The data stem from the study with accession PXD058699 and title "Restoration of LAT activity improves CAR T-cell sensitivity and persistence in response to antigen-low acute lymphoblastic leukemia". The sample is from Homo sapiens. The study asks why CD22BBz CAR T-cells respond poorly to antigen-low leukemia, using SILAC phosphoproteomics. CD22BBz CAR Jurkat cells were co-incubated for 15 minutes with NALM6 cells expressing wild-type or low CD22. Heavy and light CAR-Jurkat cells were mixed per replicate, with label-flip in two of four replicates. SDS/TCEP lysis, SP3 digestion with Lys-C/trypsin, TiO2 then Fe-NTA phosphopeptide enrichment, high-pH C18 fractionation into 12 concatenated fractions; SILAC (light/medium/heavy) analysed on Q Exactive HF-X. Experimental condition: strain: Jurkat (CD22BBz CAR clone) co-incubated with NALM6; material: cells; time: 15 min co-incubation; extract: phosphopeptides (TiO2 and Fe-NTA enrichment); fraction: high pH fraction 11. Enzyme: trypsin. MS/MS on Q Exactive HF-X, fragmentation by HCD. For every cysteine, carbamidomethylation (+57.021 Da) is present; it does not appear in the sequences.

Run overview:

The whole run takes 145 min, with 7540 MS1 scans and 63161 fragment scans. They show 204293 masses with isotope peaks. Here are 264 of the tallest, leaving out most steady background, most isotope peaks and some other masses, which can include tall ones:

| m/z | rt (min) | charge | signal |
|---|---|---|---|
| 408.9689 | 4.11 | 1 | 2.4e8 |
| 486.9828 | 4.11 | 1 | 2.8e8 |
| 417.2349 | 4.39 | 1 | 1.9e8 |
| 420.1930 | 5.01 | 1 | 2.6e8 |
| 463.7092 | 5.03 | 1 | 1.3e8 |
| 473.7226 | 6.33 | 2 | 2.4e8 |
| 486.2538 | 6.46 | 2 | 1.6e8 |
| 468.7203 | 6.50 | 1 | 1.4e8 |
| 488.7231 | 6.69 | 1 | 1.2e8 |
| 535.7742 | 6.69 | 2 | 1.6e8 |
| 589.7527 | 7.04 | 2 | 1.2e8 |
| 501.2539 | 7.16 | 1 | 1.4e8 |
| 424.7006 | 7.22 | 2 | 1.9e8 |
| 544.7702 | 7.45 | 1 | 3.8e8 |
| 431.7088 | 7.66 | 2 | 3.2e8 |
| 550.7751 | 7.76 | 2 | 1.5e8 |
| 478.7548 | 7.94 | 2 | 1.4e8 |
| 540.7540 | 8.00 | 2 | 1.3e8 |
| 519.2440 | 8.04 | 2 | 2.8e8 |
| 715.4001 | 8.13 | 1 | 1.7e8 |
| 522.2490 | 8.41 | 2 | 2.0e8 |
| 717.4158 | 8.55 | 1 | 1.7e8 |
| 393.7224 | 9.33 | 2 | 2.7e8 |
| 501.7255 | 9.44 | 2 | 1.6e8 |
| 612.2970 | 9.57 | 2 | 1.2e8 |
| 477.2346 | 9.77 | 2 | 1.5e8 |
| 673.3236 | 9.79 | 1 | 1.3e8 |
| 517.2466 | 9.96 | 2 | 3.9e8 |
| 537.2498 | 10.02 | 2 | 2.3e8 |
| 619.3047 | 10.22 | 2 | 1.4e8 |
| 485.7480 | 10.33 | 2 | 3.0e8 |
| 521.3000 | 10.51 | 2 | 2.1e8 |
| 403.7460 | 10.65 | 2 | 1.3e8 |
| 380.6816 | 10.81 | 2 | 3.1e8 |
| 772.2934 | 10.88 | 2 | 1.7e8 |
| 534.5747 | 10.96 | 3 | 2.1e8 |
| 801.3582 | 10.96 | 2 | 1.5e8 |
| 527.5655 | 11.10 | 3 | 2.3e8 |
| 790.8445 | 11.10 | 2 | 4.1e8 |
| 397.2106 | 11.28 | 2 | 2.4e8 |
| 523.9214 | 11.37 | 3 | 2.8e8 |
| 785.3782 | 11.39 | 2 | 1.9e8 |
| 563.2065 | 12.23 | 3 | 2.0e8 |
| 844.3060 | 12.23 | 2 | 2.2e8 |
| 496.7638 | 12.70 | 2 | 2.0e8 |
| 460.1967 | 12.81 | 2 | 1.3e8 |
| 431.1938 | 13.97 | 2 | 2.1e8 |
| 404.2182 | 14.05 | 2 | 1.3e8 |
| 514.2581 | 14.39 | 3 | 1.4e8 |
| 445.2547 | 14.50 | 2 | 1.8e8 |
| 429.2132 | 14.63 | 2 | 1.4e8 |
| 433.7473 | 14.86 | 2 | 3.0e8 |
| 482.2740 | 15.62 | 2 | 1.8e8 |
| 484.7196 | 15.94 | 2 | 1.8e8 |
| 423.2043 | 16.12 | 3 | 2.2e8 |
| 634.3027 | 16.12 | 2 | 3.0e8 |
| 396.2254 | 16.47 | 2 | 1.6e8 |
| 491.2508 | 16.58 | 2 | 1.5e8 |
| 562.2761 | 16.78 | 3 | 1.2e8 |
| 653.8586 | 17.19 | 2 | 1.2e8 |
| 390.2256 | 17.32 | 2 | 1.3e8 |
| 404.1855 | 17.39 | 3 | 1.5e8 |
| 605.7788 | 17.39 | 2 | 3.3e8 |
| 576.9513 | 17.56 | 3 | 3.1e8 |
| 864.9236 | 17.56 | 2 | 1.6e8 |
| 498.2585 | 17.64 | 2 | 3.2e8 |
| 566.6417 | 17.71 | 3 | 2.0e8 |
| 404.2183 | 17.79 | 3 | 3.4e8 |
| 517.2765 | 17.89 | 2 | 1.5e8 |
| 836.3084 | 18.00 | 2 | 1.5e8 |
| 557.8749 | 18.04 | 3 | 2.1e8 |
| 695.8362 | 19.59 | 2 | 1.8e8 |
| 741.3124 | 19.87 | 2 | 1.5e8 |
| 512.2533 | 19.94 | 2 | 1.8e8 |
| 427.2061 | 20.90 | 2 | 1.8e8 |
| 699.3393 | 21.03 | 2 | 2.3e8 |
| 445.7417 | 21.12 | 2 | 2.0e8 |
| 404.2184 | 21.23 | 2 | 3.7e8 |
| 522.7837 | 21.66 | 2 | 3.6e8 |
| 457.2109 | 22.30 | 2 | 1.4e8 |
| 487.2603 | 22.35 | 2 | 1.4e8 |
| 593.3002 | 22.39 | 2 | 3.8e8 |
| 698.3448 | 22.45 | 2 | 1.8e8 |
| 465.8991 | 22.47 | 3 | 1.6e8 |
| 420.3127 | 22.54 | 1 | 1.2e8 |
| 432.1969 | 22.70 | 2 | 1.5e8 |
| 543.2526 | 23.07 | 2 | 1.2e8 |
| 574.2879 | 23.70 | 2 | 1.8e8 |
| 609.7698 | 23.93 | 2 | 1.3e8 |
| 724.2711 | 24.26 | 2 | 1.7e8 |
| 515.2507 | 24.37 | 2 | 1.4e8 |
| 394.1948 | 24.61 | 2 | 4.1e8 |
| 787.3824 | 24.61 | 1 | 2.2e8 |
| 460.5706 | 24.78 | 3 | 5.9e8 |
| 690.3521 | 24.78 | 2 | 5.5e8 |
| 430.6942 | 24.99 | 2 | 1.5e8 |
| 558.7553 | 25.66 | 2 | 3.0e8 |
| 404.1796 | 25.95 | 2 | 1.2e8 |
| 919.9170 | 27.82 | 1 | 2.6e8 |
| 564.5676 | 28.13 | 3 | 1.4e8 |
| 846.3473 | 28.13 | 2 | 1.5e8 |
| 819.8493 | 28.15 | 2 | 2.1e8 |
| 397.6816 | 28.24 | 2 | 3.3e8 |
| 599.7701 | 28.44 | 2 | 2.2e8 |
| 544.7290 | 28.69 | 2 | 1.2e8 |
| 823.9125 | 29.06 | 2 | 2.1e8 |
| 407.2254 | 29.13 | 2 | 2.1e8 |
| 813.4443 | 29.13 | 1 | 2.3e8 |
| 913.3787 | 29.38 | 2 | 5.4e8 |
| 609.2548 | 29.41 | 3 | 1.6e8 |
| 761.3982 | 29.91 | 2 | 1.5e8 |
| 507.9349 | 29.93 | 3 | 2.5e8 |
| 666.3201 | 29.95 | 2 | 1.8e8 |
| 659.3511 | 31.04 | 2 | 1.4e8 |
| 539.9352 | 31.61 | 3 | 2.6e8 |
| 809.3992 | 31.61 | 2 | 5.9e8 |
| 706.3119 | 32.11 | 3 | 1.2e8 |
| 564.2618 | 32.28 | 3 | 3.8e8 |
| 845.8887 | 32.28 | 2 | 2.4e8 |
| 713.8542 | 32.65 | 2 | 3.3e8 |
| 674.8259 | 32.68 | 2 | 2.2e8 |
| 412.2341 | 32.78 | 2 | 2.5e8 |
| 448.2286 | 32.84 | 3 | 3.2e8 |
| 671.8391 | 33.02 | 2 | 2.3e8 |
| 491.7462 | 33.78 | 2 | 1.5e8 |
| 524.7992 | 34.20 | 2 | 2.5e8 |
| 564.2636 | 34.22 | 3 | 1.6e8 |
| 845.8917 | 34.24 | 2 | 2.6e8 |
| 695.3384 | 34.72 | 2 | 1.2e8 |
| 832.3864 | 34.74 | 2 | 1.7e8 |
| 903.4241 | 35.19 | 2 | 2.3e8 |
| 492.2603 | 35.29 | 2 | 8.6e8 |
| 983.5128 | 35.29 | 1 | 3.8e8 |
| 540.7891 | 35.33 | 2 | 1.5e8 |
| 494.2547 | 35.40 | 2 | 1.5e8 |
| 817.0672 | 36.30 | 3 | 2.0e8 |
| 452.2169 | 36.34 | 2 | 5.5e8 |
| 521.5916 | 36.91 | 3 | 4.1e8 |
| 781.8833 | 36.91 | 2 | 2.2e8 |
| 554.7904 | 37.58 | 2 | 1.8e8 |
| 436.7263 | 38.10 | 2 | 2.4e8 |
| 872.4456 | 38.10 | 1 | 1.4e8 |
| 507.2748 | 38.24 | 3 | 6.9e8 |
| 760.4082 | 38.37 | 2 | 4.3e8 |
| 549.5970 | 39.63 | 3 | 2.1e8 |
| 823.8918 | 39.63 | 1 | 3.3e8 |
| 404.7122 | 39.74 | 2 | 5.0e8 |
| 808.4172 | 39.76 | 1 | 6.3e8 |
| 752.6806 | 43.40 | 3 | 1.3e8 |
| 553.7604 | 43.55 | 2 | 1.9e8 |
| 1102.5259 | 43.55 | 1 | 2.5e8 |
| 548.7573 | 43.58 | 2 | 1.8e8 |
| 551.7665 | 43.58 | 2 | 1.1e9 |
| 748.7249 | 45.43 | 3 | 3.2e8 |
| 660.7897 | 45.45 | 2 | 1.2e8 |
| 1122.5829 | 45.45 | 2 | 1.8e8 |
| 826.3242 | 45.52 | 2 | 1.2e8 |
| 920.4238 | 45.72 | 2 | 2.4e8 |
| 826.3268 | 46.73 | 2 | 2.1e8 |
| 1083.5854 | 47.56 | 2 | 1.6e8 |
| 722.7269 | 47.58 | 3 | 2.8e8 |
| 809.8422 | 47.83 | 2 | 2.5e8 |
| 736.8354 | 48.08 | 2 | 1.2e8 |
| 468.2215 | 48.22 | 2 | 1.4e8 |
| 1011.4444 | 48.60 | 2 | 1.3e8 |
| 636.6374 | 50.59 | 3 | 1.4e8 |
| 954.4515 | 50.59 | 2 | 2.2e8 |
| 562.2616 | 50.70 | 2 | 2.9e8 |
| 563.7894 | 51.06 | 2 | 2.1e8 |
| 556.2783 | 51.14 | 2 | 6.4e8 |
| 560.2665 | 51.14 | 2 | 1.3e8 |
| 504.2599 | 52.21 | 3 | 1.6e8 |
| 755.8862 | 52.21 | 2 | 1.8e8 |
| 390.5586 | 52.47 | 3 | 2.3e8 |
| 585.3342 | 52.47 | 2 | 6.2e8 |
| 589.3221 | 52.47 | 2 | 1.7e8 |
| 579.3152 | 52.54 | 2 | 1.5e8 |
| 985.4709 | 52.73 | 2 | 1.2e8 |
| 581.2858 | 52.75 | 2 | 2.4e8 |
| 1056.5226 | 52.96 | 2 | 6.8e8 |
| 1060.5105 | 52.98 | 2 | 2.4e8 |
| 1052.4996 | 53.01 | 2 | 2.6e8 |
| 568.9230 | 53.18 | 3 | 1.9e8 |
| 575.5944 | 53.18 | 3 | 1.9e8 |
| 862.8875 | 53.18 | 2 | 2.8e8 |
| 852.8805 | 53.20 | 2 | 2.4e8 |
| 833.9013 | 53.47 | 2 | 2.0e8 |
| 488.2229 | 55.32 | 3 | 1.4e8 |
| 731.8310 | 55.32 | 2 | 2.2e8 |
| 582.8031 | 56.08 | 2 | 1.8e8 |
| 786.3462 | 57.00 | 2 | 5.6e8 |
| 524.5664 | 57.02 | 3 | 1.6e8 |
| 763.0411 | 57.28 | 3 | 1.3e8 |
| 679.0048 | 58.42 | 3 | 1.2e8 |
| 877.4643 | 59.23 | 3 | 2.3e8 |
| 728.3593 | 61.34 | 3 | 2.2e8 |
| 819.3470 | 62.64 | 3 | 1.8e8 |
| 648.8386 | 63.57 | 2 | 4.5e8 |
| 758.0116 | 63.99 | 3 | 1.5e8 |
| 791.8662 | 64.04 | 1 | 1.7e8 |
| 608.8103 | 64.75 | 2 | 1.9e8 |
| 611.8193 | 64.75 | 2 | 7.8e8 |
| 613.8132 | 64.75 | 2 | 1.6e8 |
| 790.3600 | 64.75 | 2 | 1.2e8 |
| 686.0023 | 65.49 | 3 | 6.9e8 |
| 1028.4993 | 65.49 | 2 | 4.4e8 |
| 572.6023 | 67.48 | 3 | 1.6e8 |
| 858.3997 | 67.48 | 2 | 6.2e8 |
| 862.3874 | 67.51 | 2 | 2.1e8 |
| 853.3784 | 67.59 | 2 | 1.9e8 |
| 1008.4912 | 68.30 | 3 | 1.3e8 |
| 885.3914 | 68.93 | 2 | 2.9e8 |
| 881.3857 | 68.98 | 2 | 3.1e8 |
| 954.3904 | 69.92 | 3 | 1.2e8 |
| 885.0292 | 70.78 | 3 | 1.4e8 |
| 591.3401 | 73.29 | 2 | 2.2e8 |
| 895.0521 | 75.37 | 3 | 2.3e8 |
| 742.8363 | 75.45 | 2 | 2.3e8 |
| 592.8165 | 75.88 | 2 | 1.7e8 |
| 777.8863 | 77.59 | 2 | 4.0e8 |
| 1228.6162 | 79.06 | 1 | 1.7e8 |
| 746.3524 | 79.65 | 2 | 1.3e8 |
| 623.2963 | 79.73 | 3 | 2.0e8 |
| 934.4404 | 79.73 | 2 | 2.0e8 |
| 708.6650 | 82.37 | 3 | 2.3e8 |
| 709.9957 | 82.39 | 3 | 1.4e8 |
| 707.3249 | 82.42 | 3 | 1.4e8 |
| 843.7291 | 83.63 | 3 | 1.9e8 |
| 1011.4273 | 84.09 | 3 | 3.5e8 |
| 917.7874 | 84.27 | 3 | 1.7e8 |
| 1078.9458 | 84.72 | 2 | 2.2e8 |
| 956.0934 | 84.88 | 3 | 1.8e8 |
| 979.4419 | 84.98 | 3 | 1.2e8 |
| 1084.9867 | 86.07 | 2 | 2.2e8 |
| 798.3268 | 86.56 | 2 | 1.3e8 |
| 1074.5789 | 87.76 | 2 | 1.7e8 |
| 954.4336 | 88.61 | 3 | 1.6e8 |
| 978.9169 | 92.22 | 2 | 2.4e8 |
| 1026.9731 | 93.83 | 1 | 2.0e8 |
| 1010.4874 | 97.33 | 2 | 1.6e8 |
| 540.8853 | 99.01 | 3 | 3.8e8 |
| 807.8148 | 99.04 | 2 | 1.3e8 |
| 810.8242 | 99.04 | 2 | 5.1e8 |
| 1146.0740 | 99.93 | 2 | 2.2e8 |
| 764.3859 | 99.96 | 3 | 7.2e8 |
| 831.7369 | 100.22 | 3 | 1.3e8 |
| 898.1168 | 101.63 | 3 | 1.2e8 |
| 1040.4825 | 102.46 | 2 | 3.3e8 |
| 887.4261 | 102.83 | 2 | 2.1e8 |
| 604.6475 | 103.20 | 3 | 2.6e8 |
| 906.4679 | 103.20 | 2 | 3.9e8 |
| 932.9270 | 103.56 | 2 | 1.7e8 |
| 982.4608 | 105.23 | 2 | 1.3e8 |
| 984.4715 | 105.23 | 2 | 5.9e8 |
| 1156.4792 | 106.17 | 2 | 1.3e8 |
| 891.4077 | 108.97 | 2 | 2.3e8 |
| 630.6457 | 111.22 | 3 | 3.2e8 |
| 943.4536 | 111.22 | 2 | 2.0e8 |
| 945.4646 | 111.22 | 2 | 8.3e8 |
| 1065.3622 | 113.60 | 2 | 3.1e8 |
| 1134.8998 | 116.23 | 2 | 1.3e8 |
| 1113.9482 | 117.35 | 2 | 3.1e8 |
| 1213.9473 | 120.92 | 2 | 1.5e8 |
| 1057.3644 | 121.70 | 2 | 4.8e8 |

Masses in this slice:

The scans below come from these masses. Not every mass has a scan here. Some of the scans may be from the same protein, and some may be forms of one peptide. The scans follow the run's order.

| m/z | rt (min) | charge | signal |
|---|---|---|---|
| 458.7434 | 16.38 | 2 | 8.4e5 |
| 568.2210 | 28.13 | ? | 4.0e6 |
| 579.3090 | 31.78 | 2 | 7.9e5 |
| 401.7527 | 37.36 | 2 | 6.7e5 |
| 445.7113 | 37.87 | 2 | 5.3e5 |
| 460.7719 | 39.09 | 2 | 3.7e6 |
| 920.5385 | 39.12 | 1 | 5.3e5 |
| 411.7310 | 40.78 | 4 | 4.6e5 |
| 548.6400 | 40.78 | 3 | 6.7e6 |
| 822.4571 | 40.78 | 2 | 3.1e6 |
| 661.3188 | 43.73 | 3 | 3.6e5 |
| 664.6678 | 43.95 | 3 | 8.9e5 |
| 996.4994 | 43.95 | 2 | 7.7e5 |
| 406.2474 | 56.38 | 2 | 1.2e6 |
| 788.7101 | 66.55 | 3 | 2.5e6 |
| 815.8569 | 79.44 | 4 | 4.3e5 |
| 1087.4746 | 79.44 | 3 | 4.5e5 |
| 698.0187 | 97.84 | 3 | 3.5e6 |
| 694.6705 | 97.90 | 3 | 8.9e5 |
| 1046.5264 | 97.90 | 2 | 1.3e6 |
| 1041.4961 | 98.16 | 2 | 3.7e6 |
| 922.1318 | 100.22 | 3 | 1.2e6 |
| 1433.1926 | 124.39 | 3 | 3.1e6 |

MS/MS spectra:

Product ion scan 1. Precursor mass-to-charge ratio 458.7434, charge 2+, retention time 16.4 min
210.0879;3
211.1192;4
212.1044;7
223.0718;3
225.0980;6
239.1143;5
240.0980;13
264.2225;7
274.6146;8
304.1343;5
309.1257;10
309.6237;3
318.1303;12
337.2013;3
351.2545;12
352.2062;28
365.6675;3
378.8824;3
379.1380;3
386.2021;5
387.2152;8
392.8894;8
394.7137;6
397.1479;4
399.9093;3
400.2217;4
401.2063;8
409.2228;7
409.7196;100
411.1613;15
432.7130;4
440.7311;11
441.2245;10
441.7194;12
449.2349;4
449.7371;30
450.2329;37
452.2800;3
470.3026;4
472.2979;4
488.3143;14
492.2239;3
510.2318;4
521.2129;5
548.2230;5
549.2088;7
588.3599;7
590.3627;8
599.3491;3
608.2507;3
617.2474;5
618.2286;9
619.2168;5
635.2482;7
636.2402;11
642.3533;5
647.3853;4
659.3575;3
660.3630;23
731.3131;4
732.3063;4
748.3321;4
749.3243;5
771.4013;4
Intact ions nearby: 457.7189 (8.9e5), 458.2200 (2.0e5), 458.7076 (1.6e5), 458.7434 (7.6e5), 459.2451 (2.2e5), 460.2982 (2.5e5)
Peak identities: y2 264.2225; y3 351.2545; y4 488.3143; y6 660.3630; y7++ 394.7137; y4-H2O 470.3026; y6-H2O 642.3533; y7-NH3 771.4013; y7-NH3++ 386.2021; b2-H2O 239.1143; b2-NH3 240.0980; b4-H2O 411.1613; b5-H2O 548.2230; b5-NH3 549.2088; b5-H2O++ 274.6146; b6-H2O 635.2482; b6-NH3 636.2402; b6-H2O++ 318.1303; b7-H2O 748.3321; b7-NH3 749.3243; p-H2O++ 449.7371; p-NH3++ 450.2329; int. HS 225.0980; int. GDHS 397.1479
Peptide: QQGDHSLK(+4)
Posterior probability: 99%
Other candidates: none

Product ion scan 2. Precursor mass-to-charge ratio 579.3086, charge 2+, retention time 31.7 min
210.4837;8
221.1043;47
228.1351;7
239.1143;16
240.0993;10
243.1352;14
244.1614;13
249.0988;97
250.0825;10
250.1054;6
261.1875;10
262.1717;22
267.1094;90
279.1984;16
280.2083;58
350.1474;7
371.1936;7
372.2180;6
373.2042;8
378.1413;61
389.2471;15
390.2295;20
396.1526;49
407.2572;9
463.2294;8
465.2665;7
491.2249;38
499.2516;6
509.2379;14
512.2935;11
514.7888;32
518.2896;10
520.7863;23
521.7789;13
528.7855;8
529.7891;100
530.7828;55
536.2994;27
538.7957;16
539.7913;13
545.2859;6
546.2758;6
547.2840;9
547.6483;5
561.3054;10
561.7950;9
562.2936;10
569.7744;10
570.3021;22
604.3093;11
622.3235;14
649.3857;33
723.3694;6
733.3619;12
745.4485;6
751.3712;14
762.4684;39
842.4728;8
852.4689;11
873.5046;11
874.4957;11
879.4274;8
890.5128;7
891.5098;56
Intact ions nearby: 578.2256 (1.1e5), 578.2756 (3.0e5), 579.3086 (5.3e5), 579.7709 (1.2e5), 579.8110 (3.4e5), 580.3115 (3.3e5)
Peak identities: y2 279.1984; y3 407.2572; y4 536.2994; y5 649.3857; y6 762.4684; y7 891.5098; y8++ 514.7888; b2 267.1094; b3 396.1526; b4 509.2379; b5 622.3235; b6 751.3712; b7 879.4274; y2-H2O 261.1875; y2-NH3 262.1717; y3-H2O 389.2471; y3-NH3 390.2295; y4-H2O 518.2896; y6-NH3 745.4485; y7-H2O 873.5046; y7-NH3 874.4957; b2-H2O 249.0988; b3-H2O 378.1413; b4-H2O 491.2249; b5-H2O 604.3093; b6-H2O 733.3619; a2 239.1143; a6 723.3694; p-H2O++ 570.3021; int. EL 243.1352; int. LEQ 371.1936; int. LEQQ 499.2516
Peptide: EHELLEQQK(+4)
Posterior probability: 99%
Other candidates: none

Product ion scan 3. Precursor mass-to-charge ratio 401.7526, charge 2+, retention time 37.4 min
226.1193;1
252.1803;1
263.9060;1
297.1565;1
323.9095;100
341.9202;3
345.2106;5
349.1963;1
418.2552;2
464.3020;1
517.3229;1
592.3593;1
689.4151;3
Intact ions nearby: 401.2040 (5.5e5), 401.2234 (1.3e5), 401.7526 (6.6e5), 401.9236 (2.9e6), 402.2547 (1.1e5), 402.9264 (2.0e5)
Peak identities: y4 464.3020; y5 592.3593; y6 689.4151; y6++ 345.2106
Peptide: IPQALEK(+4)
Posterior probability: 90%
Other candidates: none

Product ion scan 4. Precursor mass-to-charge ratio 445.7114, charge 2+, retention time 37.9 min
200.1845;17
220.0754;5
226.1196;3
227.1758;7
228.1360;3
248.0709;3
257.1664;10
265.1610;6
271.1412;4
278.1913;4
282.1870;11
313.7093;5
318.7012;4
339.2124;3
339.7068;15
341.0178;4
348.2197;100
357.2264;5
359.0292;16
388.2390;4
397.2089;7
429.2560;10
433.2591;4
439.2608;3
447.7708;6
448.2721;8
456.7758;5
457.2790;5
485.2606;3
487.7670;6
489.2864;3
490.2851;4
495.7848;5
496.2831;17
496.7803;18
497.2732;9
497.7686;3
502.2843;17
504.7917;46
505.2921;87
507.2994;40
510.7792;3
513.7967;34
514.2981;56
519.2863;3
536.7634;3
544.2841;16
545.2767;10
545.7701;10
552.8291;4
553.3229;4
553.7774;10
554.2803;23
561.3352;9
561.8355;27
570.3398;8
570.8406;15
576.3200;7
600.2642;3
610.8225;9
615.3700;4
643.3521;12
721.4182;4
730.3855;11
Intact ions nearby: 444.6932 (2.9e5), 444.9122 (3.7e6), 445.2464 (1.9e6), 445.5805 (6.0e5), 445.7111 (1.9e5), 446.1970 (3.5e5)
Peak identities: y2 282.1870; y3 429.2560; y4 544.2841; y5 643.3521; y6 730.3855; b2 248.0709; y2-NH3 265.1610; a2 220.0754
Peptide: CSVDFTR(+6)
Posterior probability: 85%
Other candidates: none

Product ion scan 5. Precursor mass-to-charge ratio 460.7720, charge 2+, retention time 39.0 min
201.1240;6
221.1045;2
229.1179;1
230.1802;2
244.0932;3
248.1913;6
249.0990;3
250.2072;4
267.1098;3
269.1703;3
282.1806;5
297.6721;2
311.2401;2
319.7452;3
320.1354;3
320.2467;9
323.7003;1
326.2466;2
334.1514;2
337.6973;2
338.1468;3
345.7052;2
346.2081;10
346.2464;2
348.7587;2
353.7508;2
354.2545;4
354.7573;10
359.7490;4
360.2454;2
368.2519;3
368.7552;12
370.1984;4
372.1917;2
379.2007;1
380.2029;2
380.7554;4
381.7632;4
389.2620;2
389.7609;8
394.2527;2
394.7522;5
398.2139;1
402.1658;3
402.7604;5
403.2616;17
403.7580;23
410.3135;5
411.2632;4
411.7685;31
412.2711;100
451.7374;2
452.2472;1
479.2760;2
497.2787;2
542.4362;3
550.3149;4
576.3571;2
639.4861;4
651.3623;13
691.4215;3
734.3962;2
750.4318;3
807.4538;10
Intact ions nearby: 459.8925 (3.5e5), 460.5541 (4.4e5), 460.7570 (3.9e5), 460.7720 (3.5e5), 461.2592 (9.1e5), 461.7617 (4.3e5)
Peak identities: y2 250.2072; y4 479.2760; y5 550.3149; y6 651.3623; y7 750.4318; y8 807.4538
Peptide: LGVTANDVK(+4)
Posterior probability: 90%
Other candidates: none

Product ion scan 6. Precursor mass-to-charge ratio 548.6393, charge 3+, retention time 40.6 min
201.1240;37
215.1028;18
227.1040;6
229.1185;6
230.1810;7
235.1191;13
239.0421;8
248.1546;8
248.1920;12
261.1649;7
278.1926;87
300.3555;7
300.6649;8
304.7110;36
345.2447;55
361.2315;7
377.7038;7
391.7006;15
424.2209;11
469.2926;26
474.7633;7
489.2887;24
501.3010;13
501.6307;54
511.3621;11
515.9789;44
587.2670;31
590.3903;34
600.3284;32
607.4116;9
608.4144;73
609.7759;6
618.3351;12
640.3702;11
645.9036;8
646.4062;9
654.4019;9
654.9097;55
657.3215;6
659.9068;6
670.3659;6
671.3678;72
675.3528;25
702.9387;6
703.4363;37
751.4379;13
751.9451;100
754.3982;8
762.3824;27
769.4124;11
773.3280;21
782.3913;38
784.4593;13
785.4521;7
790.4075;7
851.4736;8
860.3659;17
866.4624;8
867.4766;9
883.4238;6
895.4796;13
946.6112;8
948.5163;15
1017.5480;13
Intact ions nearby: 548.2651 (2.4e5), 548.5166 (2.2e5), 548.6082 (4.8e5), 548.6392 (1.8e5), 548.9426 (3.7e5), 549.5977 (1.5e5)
Peak identities: y2 278.1926; y4 511.3621; y5 608.4144; y5++ 304.7110; y8 946.6112; y10++ 590.3903; y11++ 654.9097; y12++ 703.4363; y12+++ 469.2926; b2 239.0421; y2-NH3 261.1649; y11-H2O++ 645.9036; b6-H3PO4++ 300.6649; b12-NH3++ 675.3528; p-H3PO4+++ 515.9789; y11-H2O++ isotope 646.4062
Peptide: AS(ph)PEAR(+6)PQIPTK(+4)PR(+6)
Posterior probability: 99%
Other candidates: none

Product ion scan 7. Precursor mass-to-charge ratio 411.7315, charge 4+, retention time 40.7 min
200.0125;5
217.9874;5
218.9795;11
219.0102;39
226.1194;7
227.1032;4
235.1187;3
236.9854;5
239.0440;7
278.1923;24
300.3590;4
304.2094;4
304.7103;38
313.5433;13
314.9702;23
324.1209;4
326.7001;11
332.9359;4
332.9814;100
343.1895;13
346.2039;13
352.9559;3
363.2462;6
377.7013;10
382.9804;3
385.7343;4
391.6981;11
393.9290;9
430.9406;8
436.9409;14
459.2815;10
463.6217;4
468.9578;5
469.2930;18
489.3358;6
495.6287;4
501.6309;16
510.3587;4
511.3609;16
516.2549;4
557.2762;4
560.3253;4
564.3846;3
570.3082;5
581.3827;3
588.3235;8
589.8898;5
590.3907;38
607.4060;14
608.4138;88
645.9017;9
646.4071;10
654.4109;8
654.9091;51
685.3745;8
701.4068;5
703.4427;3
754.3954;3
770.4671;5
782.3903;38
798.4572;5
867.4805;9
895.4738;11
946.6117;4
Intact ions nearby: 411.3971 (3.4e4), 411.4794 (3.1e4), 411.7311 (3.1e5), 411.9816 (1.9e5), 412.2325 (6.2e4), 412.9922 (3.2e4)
The same neutral mass as scan 6, in a different charge state and at about the same time. The peaks in common include scan 6's y4, y5, y5++, y8, y10++, y11++, y12++ and y12+++.
Peak identities: y2 278.1923; y4 511.3609; y5 608.4138; y5++ 304.7103; y8 946.6117; y10++ 590.3907; y10+++ 393.9290; y11++ 654.9091; y11+++ 436.9409; y12++ 703.4427; y12+++ 469.2930; b2 239.0440; y10-H2O++ 581.3827; y11-H2O++ 645.9017; int. AR(+6)PQ 459.2815; int. PEAR(+6)PQ 685.3745; y11-H2O++ isotope 646.4071
Peptide: AS(ph)PEAR(+6)PQIPTK(+4)PR(+6)
Posterior probability: 99%
Other candidates: none

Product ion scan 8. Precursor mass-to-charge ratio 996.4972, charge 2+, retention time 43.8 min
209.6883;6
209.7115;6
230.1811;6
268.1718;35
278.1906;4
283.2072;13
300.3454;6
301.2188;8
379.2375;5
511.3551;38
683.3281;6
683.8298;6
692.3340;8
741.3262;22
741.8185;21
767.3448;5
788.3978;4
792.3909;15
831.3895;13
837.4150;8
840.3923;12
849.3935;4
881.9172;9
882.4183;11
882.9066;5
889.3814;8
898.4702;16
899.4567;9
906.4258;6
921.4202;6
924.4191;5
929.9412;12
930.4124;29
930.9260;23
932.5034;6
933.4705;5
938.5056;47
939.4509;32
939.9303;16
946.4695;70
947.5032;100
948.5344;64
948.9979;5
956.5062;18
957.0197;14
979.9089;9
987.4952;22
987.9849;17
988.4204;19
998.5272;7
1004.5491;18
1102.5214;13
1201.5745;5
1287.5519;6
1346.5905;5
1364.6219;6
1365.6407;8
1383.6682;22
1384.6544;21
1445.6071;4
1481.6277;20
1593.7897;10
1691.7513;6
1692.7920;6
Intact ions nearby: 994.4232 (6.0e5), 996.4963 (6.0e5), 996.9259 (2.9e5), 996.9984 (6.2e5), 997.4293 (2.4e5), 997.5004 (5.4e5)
Peak identities: y2 268.1718; y7 792.3909; y9 946.4695; y12 1287.5519; y14 1481.6277; y14++ 741.3262; y16 1691.7513; y17++ 881.9172; b2 230.1811; b3 301.2188; b5 511.3551; b18++ 906.4258; y8-H2O 831.3895; y11-H3PO4 1102.5214; y14-H3PO4 1383.6682; y14-H3PO4++ 692.3340; y16-H3PO4 1593.7897; y18-H2O++ 921.4202; b3-H2O 283.2072; b10-H3PO4 948.5344; p-H3PO4++ 947.5032; p-H2O++ 987.4952; p-NH3++ 987.9849; int. PAPL 379.2375; y17++ isotope 882.4183
Peptide: K(+4)PAPLPPSSS(ph)PGPPSQDSR(+6)
Posterior probability: 80%
Other candidates: K(+4)PAPLPPSS(ph)SPGPPSQDSR(+6), probability 5%
The site of the modification is ambiguous.

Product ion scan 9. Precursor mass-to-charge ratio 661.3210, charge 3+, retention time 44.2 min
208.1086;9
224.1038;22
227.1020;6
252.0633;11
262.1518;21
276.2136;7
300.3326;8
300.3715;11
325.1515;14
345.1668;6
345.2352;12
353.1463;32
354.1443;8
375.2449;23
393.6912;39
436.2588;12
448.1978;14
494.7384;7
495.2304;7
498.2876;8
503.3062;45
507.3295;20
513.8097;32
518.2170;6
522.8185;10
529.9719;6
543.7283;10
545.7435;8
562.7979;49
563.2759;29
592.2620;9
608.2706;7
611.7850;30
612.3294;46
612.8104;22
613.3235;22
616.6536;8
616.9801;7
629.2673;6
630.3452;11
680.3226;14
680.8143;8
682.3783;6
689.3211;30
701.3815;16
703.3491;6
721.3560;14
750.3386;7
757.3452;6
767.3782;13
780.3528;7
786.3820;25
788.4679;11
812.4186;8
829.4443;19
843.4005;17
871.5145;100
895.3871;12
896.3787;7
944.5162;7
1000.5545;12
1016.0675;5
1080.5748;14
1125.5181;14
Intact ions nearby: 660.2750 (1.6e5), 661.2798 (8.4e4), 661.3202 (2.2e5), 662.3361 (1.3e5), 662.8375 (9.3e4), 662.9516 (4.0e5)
Peak identities: y2 262.1518; y5 592.2620; y6 689.3211; y6++ 345.1668; y7 786.3820; y7++ 393.6912; y8 843.4005; b5 507.3295; b8 788.4679; b10-H3PO4 944.5162
Peptide: KPAPLPPSSS(ph)PGPPSQDSR
Posterior probability: 55%
Other candidates: KPAPLPPSS(ph)SPGPPSQDSR, probability 30%
The site of the modification is ambiguous.

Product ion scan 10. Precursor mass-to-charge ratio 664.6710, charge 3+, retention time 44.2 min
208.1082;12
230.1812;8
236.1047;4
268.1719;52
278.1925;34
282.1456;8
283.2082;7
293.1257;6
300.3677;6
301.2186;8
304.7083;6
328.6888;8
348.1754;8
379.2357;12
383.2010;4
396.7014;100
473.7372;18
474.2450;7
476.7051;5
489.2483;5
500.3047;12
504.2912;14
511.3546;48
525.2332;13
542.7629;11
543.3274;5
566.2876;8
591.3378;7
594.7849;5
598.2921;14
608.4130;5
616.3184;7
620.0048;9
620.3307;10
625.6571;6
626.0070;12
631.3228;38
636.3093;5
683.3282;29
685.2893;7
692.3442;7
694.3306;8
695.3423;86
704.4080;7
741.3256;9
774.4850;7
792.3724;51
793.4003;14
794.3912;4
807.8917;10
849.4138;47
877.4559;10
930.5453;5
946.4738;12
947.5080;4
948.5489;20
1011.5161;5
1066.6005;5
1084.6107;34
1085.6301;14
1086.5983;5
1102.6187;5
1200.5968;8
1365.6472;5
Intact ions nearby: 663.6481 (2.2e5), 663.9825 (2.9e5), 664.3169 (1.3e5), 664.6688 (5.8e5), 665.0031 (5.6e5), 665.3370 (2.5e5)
Peak identities: y2 268.1719; y3 383.2010; y5 598.2921; y6 695.3423; y6++ 348.1754; y7++ 396.7014; y8 849.4138; y9 946.4738; y9++ 473.7372; y14++ 741.3256; b2 230.1812; b3 301.2186; b5 511.3546; b6 608.4130; b6++ 304.7083; b12 1200.5968; y14-H3PO4++ 692.3442; b3-H2O 283.2082; b8-H2O 774.4850; b10-H3PO4 948.5489; b12-H3PO4 1102.6187; int. PPS 282.1456; int. PAPL 379.2357; int. PPSQD 525.2332
Peptide: K(+4)PAPLPPSS(ph)SPGPPSQDSR(+6)
Posterior probability: 35%
Other candidates: K(+4)PAPLPPSSS(ph)PGPPSQDSR(+6), probability 30%; K(+4)PAPLPPS(ph)SSPGPPSQDSR(+6), probability 30%
The site of the modification is ambiguous.

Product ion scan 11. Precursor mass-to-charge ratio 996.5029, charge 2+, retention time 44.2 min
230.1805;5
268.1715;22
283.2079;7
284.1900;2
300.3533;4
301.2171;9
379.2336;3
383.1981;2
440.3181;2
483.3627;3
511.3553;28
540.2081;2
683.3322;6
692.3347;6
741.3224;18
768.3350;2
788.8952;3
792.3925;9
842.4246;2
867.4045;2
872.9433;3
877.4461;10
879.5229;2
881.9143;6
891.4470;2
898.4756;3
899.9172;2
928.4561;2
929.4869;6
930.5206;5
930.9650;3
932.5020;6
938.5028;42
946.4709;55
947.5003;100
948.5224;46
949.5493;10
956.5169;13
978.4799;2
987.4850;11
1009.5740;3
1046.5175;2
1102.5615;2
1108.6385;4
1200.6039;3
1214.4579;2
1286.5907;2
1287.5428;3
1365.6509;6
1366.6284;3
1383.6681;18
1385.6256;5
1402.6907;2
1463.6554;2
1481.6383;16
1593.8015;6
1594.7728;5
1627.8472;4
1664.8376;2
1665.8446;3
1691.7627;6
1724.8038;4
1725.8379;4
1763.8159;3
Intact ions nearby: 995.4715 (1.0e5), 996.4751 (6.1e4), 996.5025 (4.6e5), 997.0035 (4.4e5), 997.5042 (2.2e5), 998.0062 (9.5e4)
Peak identities: y2 268.1715; y3 383.1981; y7 792.3925; y9 946.4709; y12 1287.5428; y14 1481.6383; y14++ 741.3224; y16 1691.7627; y17++ 881.9143; b2 230.1805; b3 301.2171; b5 511.3553; b9 879.5229; b10 1046.5175; b12 1200.6039; b17 1724.8038; y9-H2O 928.4561; y14-H3PO4 1383.6681; y14-H3PO4++ 692.3347; y16-H3PO4 1593.8015; y17-H3PO4 1664.8376; b3-H2O 283.2079; b3-NH3 284.1900; a5 483.3627; p-H3PO4++ 947.5003; p-H2O++ 987.4850; int. PAPL 379.2336; y17-H3PO4 isotope 1665.8446
Peptide: K(+4)PAPLPPSSS(ph)PGPPSQDSR(+6)
Posterior probability: 98%
Other candidates: none

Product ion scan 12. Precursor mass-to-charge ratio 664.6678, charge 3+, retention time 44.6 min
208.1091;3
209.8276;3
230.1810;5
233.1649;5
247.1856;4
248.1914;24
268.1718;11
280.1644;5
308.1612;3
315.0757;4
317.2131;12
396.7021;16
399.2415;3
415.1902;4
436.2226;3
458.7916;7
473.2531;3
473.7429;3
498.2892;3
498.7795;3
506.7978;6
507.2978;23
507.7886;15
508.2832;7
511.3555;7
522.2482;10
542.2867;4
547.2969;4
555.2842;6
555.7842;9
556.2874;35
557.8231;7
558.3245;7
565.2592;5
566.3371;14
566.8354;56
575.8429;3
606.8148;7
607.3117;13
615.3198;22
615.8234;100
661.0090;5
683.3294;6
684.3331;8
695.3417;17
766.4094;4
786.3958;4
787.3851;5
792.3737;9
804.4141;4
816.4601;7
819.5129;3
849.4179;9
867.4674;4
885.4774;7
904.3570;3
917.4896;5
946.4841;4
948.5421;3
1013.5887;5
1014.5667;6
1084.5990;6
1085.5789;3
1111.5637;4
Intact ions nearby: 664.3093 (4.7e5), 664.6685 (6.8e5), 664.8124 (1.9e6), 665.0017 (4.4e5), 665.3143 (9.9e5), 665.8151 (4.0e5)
Same neutral mass as scan 11, in a different charge state and at about the same time. Shared peaks include that scan's b2, b5 and y2.
Peak identities: y2 268.1718; y6 695.3417; y7++ 396.7021; y8 849.4179; y9++ 473.7429; b2 230.1810; b5 511.3555; b10-H3PO4 948.5421
Peptide: K(+4)PAPLPPSSS(ph)PGPPSQDSR(+6)
Posterior probability: 50%
Other candidates: K(+4)PAPLPPSS(ph)SPGPPSQDSR(+6), probability 20%; K(+4)PAPLPPS(ph)SSPGPPSQDSR(+6), probability 5%
The site of the modification is ambiguous.

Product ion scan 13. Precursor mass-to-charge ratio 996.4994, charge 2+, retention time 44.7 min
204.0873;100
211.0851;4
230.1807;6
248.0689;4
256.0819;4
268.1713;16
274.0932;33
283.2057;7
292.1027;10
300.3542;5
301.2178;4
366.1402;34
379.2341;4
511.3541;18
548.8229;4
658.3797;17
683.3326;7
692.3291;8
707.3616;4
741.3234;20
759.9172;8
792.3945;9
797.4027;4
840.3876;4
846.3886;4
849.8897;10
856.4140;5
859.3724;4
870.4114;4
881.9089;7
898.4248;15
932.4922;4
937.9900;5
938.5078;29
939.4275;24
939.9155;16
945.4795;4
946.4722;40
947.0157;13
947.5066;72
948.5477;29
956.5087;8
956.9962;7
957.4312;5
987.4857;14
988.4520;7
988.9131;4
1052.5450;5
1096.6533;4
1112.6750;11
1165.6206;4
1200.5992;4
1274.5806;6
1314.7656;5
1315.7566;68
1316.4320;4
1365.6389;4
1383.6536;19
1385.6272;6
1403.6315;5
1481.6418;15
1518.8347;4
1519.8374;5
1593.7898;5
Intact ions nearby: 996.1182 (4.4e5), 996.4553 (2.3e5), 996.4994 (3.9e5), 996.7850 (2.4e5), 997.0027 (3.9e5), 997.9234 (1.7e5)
Same precursor as scan 11. Shared peaks include that scan's b5, b12, y2, y7, y9, y14, y14++ and y17++.
Peak identities: y2 268.1713; y7 792.3945; y9 946.4722; y14 1481.6418; y14++ 741.3234; y16++ 846.3886; y17++ 881.9089; b2 230.1807; b3 301.2178; b5 511.3541; b12 1200.5992; y14-H3PO4 1383.6536; y14-H3PO4++ 692.3291; y16-H3PO4 1593.7898; y16-H3PO4++ 797.4027; b3-H2O 283.2057; b10-H3PO4 948.5477; p-H3PO4++ 947.5066; p-H2O++ 987.4857; int. PAPL 379.2341
Peptide: K(+4)PAPLPPSSS(ph)PGPPSQDSR(+6)
Posterior probability: 65%
Other candidates: K(+4)PAPLPPSS(ph)SPGPPSQDSR(+6), probability 10%; K(+4)PAPLPPS(ph)SSPGPPSQDSR(+6), probability 10%
The site of the modification is ambiguous.

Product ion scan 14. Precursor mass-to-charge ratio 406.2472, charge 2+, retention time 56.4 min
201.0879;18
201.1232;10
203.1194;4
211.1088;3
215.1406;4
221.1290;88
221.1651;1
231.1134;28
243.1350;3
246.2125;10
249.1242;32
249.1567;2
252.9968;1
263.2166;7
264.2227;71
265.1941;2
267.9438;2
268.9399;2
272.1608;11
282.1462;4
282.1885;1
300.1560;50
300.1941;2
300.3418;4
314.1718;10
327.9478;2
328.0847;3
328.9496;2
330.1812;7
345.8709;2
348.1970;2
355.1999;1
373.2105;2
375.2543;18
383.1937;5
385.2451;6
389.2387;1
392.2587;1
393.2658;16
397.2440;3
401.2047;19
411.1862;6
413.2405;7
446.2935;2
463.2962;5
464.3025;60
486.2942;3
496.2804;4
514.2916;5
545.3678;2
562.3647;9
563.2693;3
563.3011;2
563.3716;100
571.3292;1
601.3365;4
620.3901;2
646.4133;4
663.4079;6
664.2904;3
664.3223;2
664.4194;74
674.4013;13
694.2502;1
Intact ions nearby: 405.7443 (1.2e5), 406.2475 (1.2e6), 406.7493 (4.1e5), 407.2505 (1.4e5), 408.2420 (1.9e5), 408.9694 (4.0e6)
Peak identities: y2 264.2227; y3 393.2658; y4 464.3025; y5 563.3716; y5++ 282.1885; y6 664.4194; b2 249.1242; y2-H2O 246.2125; y3-H2O 375.2543; y4-H2O 446.2935; y6-H2O 646.4133; b2-H2O 231.1134; b3-H2O 330.1812; a2 221.1290; p-H2O++ 397.2440; int. AE 201.0879; int. TV 201.1232; int. EL-CO 215.1406; int. EL 243.1350; int. TVA 272.1608; int. VAE-H2O 282.1462; int. VAE 300.1560; int. AEL 314.1718; int. TVAE 401.2047; int. VAEL 413.2405
Peptide: FTVAELK(+4)
Posterior probability: 99%
Other candidates: none

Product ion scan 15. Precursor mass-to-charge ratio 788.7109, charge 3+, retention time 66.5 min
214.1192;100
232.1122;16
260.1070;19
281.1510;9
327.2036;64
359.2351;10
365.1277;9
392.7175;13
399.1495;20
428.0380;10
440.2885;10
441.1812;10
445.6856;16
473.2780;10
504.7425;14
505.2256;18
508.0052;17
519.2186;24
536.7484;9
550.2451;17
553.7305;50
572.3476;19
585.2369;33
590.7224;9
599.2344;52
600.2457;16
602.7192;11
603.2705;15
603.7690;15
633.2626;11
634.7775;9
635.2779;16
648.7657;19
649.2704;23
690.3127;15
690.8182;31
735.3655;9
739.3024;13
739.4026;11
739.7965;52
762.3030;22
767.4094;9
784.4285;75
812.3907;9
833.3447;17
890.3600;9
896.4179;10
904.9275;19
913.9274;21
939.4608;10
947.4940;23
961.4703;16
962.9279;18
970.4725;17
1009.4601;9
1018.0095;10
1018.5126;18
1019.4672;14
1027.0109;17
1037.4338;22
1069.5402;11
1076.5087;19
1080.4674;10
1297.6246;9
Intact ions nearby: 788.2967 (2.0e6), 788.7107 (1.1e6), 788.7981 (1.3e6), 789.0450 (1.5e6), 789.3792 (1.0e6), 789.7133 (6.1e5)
Peak identities: y3 359.2351; y4 473.2780; y5 572.3476; y7 784.4285; y7++ 392.7175; y8 947.4940; y16++ 962.9279; y17++ 1019.4672; b2 214.1192; b3 327.2036; b4 440.2885; y13-H3PO4++ 735.3655; y16-H3PO4++ 913.9274; y17-H3PO4++ 970.4725; y18-H3PO4++ 1027.0109
Peptide: NVIIWGNHS(ph)STQYPDVNHAK(+4)
Posterior probability: 35%
Other candidates: NVIIWGNHSS(ph)TQYPDVNHAK(+4), probability 35%; NVIIWGNHSST(ph)QYPDVNHAK(+4), probability 15%
The site of the modification is ambiguous.

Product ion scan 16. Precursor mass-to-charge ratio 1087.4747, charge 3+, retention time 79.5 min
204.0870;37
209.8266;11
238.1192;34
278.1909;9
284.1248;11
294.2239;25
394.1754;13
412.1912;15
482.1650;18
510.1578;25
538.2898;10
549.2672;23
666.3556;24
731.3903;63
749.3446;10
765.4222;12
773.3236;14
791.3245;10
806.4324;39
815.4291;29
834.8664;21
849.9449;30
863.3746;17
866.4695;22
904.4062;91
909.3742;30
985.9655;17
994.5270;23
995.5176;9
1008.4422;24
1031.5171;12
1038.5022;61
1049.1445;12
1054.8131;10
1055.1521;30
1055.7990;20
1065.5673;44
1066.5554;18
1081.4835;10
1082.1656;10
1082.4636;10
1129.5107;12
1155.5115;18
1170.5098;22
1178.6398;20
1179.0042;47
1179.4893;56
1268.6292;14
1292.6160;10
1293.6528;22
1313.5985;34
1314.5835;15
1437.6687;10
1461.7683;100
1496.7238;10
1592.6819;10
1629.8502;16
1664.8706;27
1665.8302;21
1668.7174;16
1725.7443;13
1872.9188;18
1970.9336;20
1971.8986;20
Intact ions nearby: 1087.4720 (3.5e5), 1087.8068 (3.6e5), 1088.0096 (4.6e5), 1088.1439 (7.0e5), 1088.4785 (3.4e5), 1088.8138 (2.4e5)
Peak identities: y4 549.2672; y6 749.3446; y7 909.3742; y8 1008.4422; y9 1155.5115; y14 1668.7174; y14++ 834.8664; y15 1725.7443; y15++ 863.3746; y21++ 1179.0042; b6 791.3245; b7 904.4062; b10 1129.5107; b14 1592.6819; b7-H3PO4 806.4324; p-H3PO4+++ 1054.8131; int. GPE 284.1248; p-H3PO4+++ isotope 1055.1521
Peptide: R(+6)CSS(ph)TLLPGAYENGPEEGTFVCAEHCAR(+6)
Posterior probability: 40%
Other candidates: R(+6)CS(ph)STLLPGAYENGPEEGTFVCAEHCAR(+6), probability 35%; R(+6)CSST(ph)LLPGAYENGPEEGTFVCAEHCAR(+6), probability 15%
The site of the modification is ambiguous.

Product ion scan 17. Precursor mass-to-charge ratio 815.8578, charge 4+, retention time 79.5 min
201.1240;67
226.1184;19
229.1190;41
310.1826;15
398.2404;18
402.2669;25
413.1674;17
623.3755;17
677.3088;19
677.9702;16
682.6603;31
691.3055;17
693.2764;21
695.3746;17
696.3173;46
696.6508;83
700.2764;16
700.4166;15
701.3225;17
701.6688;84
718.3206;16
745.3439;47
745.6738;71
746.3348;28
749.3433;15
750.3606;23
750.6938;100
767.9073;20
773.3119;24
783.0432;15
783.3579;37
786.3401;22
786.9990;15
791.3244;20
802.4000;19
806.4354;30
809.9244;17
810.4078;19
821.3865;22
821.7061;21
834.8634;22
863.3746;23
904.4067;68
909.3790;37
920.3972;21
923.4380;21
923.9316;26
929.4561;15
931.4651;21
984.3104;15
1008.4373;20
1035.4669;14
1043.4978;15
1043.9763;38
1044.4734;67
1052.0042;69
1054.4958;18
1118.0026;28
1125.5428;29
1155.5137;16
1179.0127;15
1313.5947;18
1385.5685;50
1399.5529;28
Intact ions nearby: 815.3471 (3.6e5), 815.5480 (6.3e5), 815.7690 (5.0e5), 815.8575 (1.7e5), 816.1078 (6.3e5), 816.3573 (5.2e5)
Peak identities: y6 749.3433; y7 909.3790; y8 1008.4373; y9 1155.5137; y11 1313.5947; y13++ 786.3401; y14++ 834.8634; y15++ 863.3746; y16++ 920.3972; y21++ 1179.0127; b6 791.3244; b7 904.4067; b6-H2O 773.3119; b7-H3PO4 806.4354
Peptide: R(+6)CSS(ph)TLLPGAYENGPEEGTFVCAEHCAR(+6)
Posterior probability: 45%
Other candidates: R(+6)CS(ph)STLLPGAYENGPEEGTFVCAEHCAR(+6), probability 35%; R(+6)CSST(ph)LLPGAYENGPEEGTFVCAEHCAR(+6), probability 5%
The site of the modification is ambiguous.

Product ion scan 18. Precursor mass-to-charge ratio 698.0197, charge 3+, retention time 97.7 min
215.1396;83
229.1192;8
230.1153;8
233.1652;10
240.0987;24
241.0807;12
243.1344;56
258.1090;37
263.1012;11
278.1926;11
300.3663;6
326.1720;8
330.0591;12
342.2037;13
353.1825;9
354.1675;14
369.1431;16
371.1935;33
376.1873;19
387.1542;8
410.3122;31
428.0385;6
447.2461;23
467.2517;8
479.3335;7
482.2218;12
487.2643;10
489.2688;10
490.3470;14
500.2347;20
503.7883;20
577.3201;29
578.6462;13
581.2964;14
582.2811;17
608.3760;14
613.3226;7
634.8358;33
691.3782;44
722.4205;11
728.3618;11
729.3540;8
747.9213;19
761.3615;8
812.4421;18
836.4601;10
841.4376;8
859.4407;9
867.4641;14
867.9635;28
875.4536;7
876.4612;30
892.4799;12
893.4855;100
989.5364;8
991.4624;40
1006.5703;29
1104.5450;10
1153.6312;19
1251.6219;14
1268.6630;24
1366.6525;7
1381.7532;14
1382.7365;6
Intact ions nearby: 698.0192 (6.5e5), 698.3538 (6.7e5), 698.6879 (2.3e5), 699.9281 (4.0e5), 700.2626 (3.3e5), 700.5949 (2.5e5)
Peak identities: y3 410.3122; y4 577.3201; y8 991.4624; y9 1104.5450; y10 1251.6219; y11 1366.6525; b2 243.1344; b3 371.1935; b4 500.2347; b5 613.3226; b7 841.4376; y4-H3PO4 479.3335; y5-H3PO4 608.3760; y6-H3PO4 722.4205; y7-H3PO4 836.4601; y8-H3PO4 893.4855; y8-H3PO4++ 447.2461; y9-H3PO4 1006.5703; y9-H3PO4++ 503.7883; y10-H3PO4 1153.6312; y11-H3PO4 1268.6630; y11-H3PO4++ 634.8358; y12-H3PO4 1381.7532; y12-H3PO4++ 691.3782; y13-H3PO4++ 747.9213; y14-H3PO4++ 812.4421; y15-H3PO4++ 876.4612; b3-H2O 353.1825; b3-NH3 354.1675; b4-H2O 482.2218; a2 215.1396; int. LD 229.1192; int. EQ-CO 230.1153; int. EQ-H2O 240.0987; int. EQ 258.1090; int. DF 263.1012; int. ILD 342.2037; int. EQE-H2O 369.1431; int. LDF 376.1873; int. EQE 387.1542; int. ILDF 489.2688
Peptide: LEQEILDFIGNNES(ph)PR(+6)K(+4)
Posterior probability: 99%
Other candidates: none

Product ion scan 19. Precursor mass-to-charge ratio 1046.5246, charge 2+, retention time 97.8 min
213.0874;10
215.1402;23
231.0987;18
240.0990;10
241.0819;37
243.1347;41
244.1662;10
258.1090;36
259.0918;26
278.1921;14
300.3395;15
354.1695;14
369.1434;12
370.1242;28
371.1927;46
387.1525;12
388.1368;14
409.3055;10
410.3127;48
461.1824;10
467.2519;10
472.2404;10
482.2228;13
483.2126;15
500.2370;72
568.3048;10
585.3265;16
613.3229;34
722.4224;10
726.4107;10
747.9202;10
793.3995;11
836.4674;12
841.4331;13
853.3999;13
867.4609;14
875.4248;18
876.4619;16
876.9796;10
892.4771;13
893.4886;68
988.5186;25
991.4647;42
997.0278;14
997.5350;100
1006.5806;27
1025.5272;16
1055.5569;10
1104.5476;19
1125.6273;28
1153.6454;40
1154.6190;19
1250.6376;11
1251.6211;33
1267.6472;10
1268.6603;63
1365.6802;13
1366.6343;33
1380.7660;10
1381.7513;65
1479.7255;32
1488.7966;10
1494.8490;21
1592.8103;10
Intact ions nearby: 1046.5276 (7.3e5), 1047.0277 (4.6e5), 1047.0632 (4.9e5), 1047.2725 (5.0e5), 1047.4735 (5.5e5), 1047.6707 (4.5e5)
The same neutral mass as scan 18, in a different charge state and at about the same time. Shared peaks include that scan's b4, b5, b7, y3, y8, y9, y10 and y11.
Peak identities: y3 410.3127; y8 991.4647; y9 1104.5476; y10 1251.6211; y11 1366.6343; y12 1479.7255; y13 1592.8103; b2 243.1347; b3 371.1927; b4 500.2370; b5 613.3229; b6 726.4107; b7 841.4331; y6-H3PO4 722.4224; y7-H3PO4 836.4674; y8-H3PO4 893.4886; y9-H3PO4 1006.5806; y10-H3PO4 1153.6454; y11-H3PO4 1268.6603; y12-H3PO4 1381.7513; y13-H3PO4 1494.8490; y13-H3PO4++ 747.9202; b3-NH3 354.1695; b4-H2O 482.2228; b4-NH3 483.2126; a2 215.1402; a4 472.2404; a5 585.3265; p-H3PO4++ 997.5350; int. EQ-H2O 240.0990; int. EQ 258.1090; int. EQE-H2O 369.1434; int. EQE 387.1525
Peptide: LEQEILDFIGNNES(ph)PR(+6)K(+4)
Posterior probability: 99%
Other candidates: none

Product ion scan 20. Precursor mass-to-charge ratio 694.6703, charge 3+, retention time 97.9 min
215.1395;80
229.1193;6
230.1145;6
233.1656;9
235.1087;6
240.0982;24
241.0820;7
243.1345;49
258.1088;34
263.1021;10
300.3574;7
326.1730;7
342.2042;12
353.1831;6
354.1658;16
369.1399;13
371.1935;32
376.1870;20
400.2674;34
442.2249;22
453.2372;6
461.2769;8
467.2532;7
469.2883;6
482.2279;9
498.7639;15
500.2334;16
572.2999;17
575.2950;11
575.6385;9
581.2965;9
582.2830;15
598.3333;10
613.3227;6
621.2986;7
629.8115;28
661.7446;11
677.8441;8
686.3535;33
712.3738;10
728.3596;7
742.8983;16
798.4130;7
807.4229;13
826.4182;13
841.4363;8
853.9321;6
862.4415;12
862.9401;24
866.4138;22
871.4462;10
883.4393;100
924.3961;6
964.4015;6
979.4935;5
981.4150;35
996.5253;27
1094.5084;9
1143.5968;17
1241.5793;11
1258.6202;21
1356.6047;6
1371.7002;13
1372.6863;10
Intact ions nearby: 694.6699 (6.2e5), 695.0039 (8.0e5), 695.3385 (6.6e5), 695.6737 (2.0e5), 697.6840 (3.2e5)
Compared with scan 19, the neutral mass is about 10.05 Da lighter. Recurring here: that scan's b2, b3, b4, b5 and b7. Moved by the same mass: scan 19's y3 to 400.2674, y8 to 981.4150, y9 to 1094.5084, y10 to 1241.5793, y11 to 1356.6047.
Peak identities: y3 400.2674; y7 924.3961; y8 981.4150; y9 1094.5084; y10 1241.5793; y10++ 621.2986; y11 1356.6047; b2 243.1345; b3 371.1935; b4 500.2334; b5 613.3227; b7 841.4363; y4-H3PO4 469.2883; y5-H3PO4 598.3333; y6-H3PO4 712.3738; y7-H3PO4 826.4182; y8-H3PO4 883.4393; y8-NH3 964.4015; y8-H3PO4++ 442.2249; y9-H3PO4 996.5253; y9-H3PO4++ 498.7639; y10-H3PO4 1143.5968; y10-H3PO4++ 572.2999; y11-H3PO4 1258.6202; y11-H3PO4++ 629.8115; y12-H3PO4 1371.7002; y12-H3PO4++ 686.3535; y13-H3PO4++ 742.8983; y14-H3PO4++ 807.4229; y15-H3PO4++ 871.4462; b3-H2O 353.1831; b3-NH3 354.1658; b4-H2O 482.2279; a2 215.1395; int. LD 229.1193; int. EQ-CO 230.1145; int. DF-CO 235.1087; int. EQ-H2O 240.0982; int. EQ 258.1088; int. DF 263.1021; int. ILD 342.2042; int. LDF 376.1870
Peptide: LEQEILDFIGNNES(ph)PRK
Posterior probability: 99%
Other candidates: none

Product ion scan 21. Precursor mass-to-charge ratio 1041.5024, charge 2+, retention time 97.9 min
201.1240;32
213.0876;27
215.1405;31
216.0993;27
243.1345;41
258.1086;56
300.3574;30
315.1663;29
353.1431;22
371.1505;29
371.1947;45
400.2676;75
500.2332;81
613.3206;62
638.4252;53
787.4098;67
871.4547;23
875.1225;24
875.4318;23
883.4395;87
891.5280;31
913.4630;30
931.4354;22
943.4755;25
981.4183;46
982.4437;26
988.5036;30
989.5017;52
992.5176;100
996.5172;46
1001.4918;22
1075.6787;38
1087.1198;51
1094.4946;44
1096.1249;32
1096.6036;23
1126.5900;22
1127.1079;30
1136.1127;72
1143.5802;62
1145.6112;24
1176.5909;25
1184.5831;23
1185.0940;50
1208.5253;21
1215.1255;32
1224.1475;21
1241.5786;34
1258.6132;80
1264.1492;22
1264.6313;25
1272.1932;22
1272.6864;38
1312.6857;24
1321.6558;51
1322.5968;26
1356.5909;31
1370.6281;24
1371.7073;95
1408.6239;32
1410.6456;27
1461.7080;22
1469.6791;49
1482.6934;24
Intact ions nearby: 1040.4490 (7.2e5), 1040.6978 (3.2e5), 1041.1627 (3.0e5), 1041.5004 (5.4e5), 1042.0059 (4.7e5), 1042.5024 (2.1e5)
Same neutral mass as scan 20, at another charge and at about the same time. Shared peaks include scan 20's b3, b4, b5, y3, y8, y9, y10 and y11.
Peak identities: y3 400.2676; y8 981.4183; y9 1094.4946; y10 1241.5786; y11 1356.5909; y12 1469.6791; b2 243.1345; b3 371.1947; b4 500.2332; b5 613.3206; b8 988.5036; y8-H3PO4 883.4395; y9-H3PO4 996.5172; y10-H3PO4 1143.5802; y11-H3PO4 1258.6132; y12-H3PO4 1371.7073; y15-H3PO4++ 871.4547; a2 215.1405; p-H3PO4++ 992.5176; int. EQ 258.1086
Peptide: LEQEILDFIGNNES(ph)PRK
Posterior probability: 99%
Other candidates: none

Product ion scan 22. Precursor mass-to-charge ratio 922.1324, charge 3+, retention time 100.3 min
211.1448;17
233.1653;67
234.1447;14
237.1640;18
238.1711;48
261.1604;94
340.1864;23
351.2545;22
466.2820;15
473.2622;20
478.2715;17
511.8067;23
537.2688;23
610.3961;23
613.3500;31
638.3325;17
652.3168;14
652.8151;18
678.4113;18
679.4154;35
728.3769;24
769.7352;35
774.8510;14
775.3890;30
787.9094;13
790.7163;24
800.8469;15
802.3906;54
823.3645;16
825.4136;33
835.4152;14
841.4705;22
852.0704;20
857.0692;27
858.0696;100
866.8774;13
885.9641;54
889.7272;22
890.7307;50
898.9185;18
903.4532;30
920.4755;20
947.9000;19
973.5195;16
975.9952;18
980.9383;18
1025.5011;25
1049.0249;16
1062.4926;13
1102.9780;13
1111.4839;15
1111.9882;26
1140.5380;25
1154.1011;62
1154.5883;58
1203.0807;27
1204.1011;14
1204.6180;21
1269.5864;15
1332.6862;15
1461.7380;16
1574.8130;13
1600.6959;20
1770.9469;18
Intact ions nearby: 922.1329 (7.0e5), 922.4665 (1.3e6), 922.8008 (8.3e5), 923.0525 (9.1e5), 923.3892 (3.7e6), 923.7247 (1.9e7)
Peak identities: y5 638.3325; y6 775.3890; y7 903.4532; y10 1204.6180; y11 1332.6862; y12 1461.7380; y13 1574.8130; y13++ 787.9094; y15 1770.9469; y15++ 885.9641; y20++ 1203.0807; y20+++ 802.3906; y21+++ 835.4152; b2 261.1604; y16-H3PO4++ 920.4755; y18-H3PO4++ 1049.0249; y20-H3PO4++ 1154.1011; a2 233.1653; int. PLE 340.1864
Peptide: FLVPLEQS(ph)PVLEQSTLQHNNQTR(+6)
Posterior probability: 99%
Other candidates: none

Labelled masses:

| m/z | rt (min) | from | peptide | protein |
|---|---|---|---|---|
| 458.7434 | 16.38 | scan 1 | QQGDHSLK(+4) | SF3B2 |
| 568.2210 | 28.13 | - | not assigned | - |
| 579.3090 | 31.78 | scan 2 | EHELLEQQK(+4) | SF3B2 |
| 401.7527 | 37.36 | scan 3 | IPQALEK(+4) | SF3B2 |
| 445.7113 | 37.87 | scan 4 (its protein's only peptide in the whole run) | CSVDFTR(+6) | LTA4H (rests on one peptide) |
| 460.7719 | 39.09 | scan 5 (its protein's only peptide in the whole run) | LGVTANDVK(+4) | MDH1 (rests on one peptide) |
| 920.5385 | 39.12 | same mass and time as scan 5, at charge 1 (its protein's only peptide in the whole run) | LGVTANDVK(+4) | MDH1 (rests on one peptide) |
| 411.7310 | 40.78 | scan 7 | AS(ph)PEAR(+6)PQIPTK(+4)PR(+6) | MICALL1 |
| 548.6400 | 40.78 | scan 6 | AS(ph)PEAR(+6)PQIPTK(+4)PR(+6) | MICALL1 |
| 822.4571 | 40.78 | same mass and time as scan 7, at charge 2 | AS(ph)PEAR(+6)PQIPTK(+4)PR(+6) | MICALL1 |
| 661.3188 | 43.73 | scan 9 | KPAPLPPSSS(ph)PGPPSQDSR (site uncertain) | MICALL1 |
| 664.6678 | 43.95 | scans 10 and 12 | K(+4)PAPLPPSSS(ph)PGPPSQDSR(+6) (uncertain) | MICALL1, if the peptide is right |
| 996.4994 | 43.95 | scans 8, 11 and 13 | K(+4)PAPLPPSSS(ph)PGPPSQDSR(+6) | MICALL1 |
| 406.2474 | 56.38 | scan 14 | FTVAELK(+4) | SF3B2 |
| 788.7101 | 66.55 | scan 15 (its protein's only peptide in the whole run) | NVIIWGNHS(ph)STQYPDVNHAK(+4) (site uncertain) | MDH1 (rests on one peptide) |
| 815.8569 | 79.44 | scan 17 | R(+6)CSS(ph)TLLPGAYENGPEEGTFVCAEHCAR(+6) (site uncertain) | MICALL1 |
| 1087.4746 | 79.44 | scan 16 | R(+6)CSS(ph)TLLPGAYENGPEEGTFVCAEHCAR(+6) (site uncertain) | MICALL1 |
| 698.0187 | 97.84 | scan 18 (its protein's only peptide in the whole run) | LEQEILDFIGNNES(ph)PR(+6)K(+4) | R3HDM1 (rests on one peptide) |
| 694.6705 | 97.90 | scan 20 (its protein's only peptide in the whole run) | LEQEILDFIGNNES(ph)PRK | R3HDM1 (rests on one peptide) |
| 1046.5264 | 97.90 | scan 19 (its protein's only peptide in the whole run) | LEQEILDFIGNNES(ph)PR(+6)K(+4) | R3HDM1 (rests on one peptide) |
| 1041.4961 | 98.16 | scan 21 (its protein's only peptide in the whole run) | LEQEILDFIGNNES(ph)PRK | R3HDM1 (rests on one peptide) |
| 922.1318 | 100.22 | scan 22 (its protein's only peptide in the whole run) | FLVPLEQS(ph)PVLEQSTLQHNNQTR(+6) | APEX2 (rests on one peptide) |
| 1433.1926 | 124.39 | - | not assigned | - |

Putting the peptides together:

- Scans 1, 2, 3 and 14: 4 peptides of Splicing factor 3B subunit 2 (SF3B2, Q13435). These scans cover residues 166-182, 269-275 and 460-466 of its 895 residues.
- Scans 5 and 15: 2 peptides of Malate dehydrogenase, cytoplasmic (MDH1, P40925). These scans cover residues 171-199 of its 334 residues.
- Scans 6, 7, 8, 9, 10, 11, 13, 16 and 17: 3 peptides of MICAL-like protein 1 (MICALL1, Q8N3F8). These scans cover residues 193-220, 272-285 and 382-400 of its 863 residues. Scan 12 may belong here too.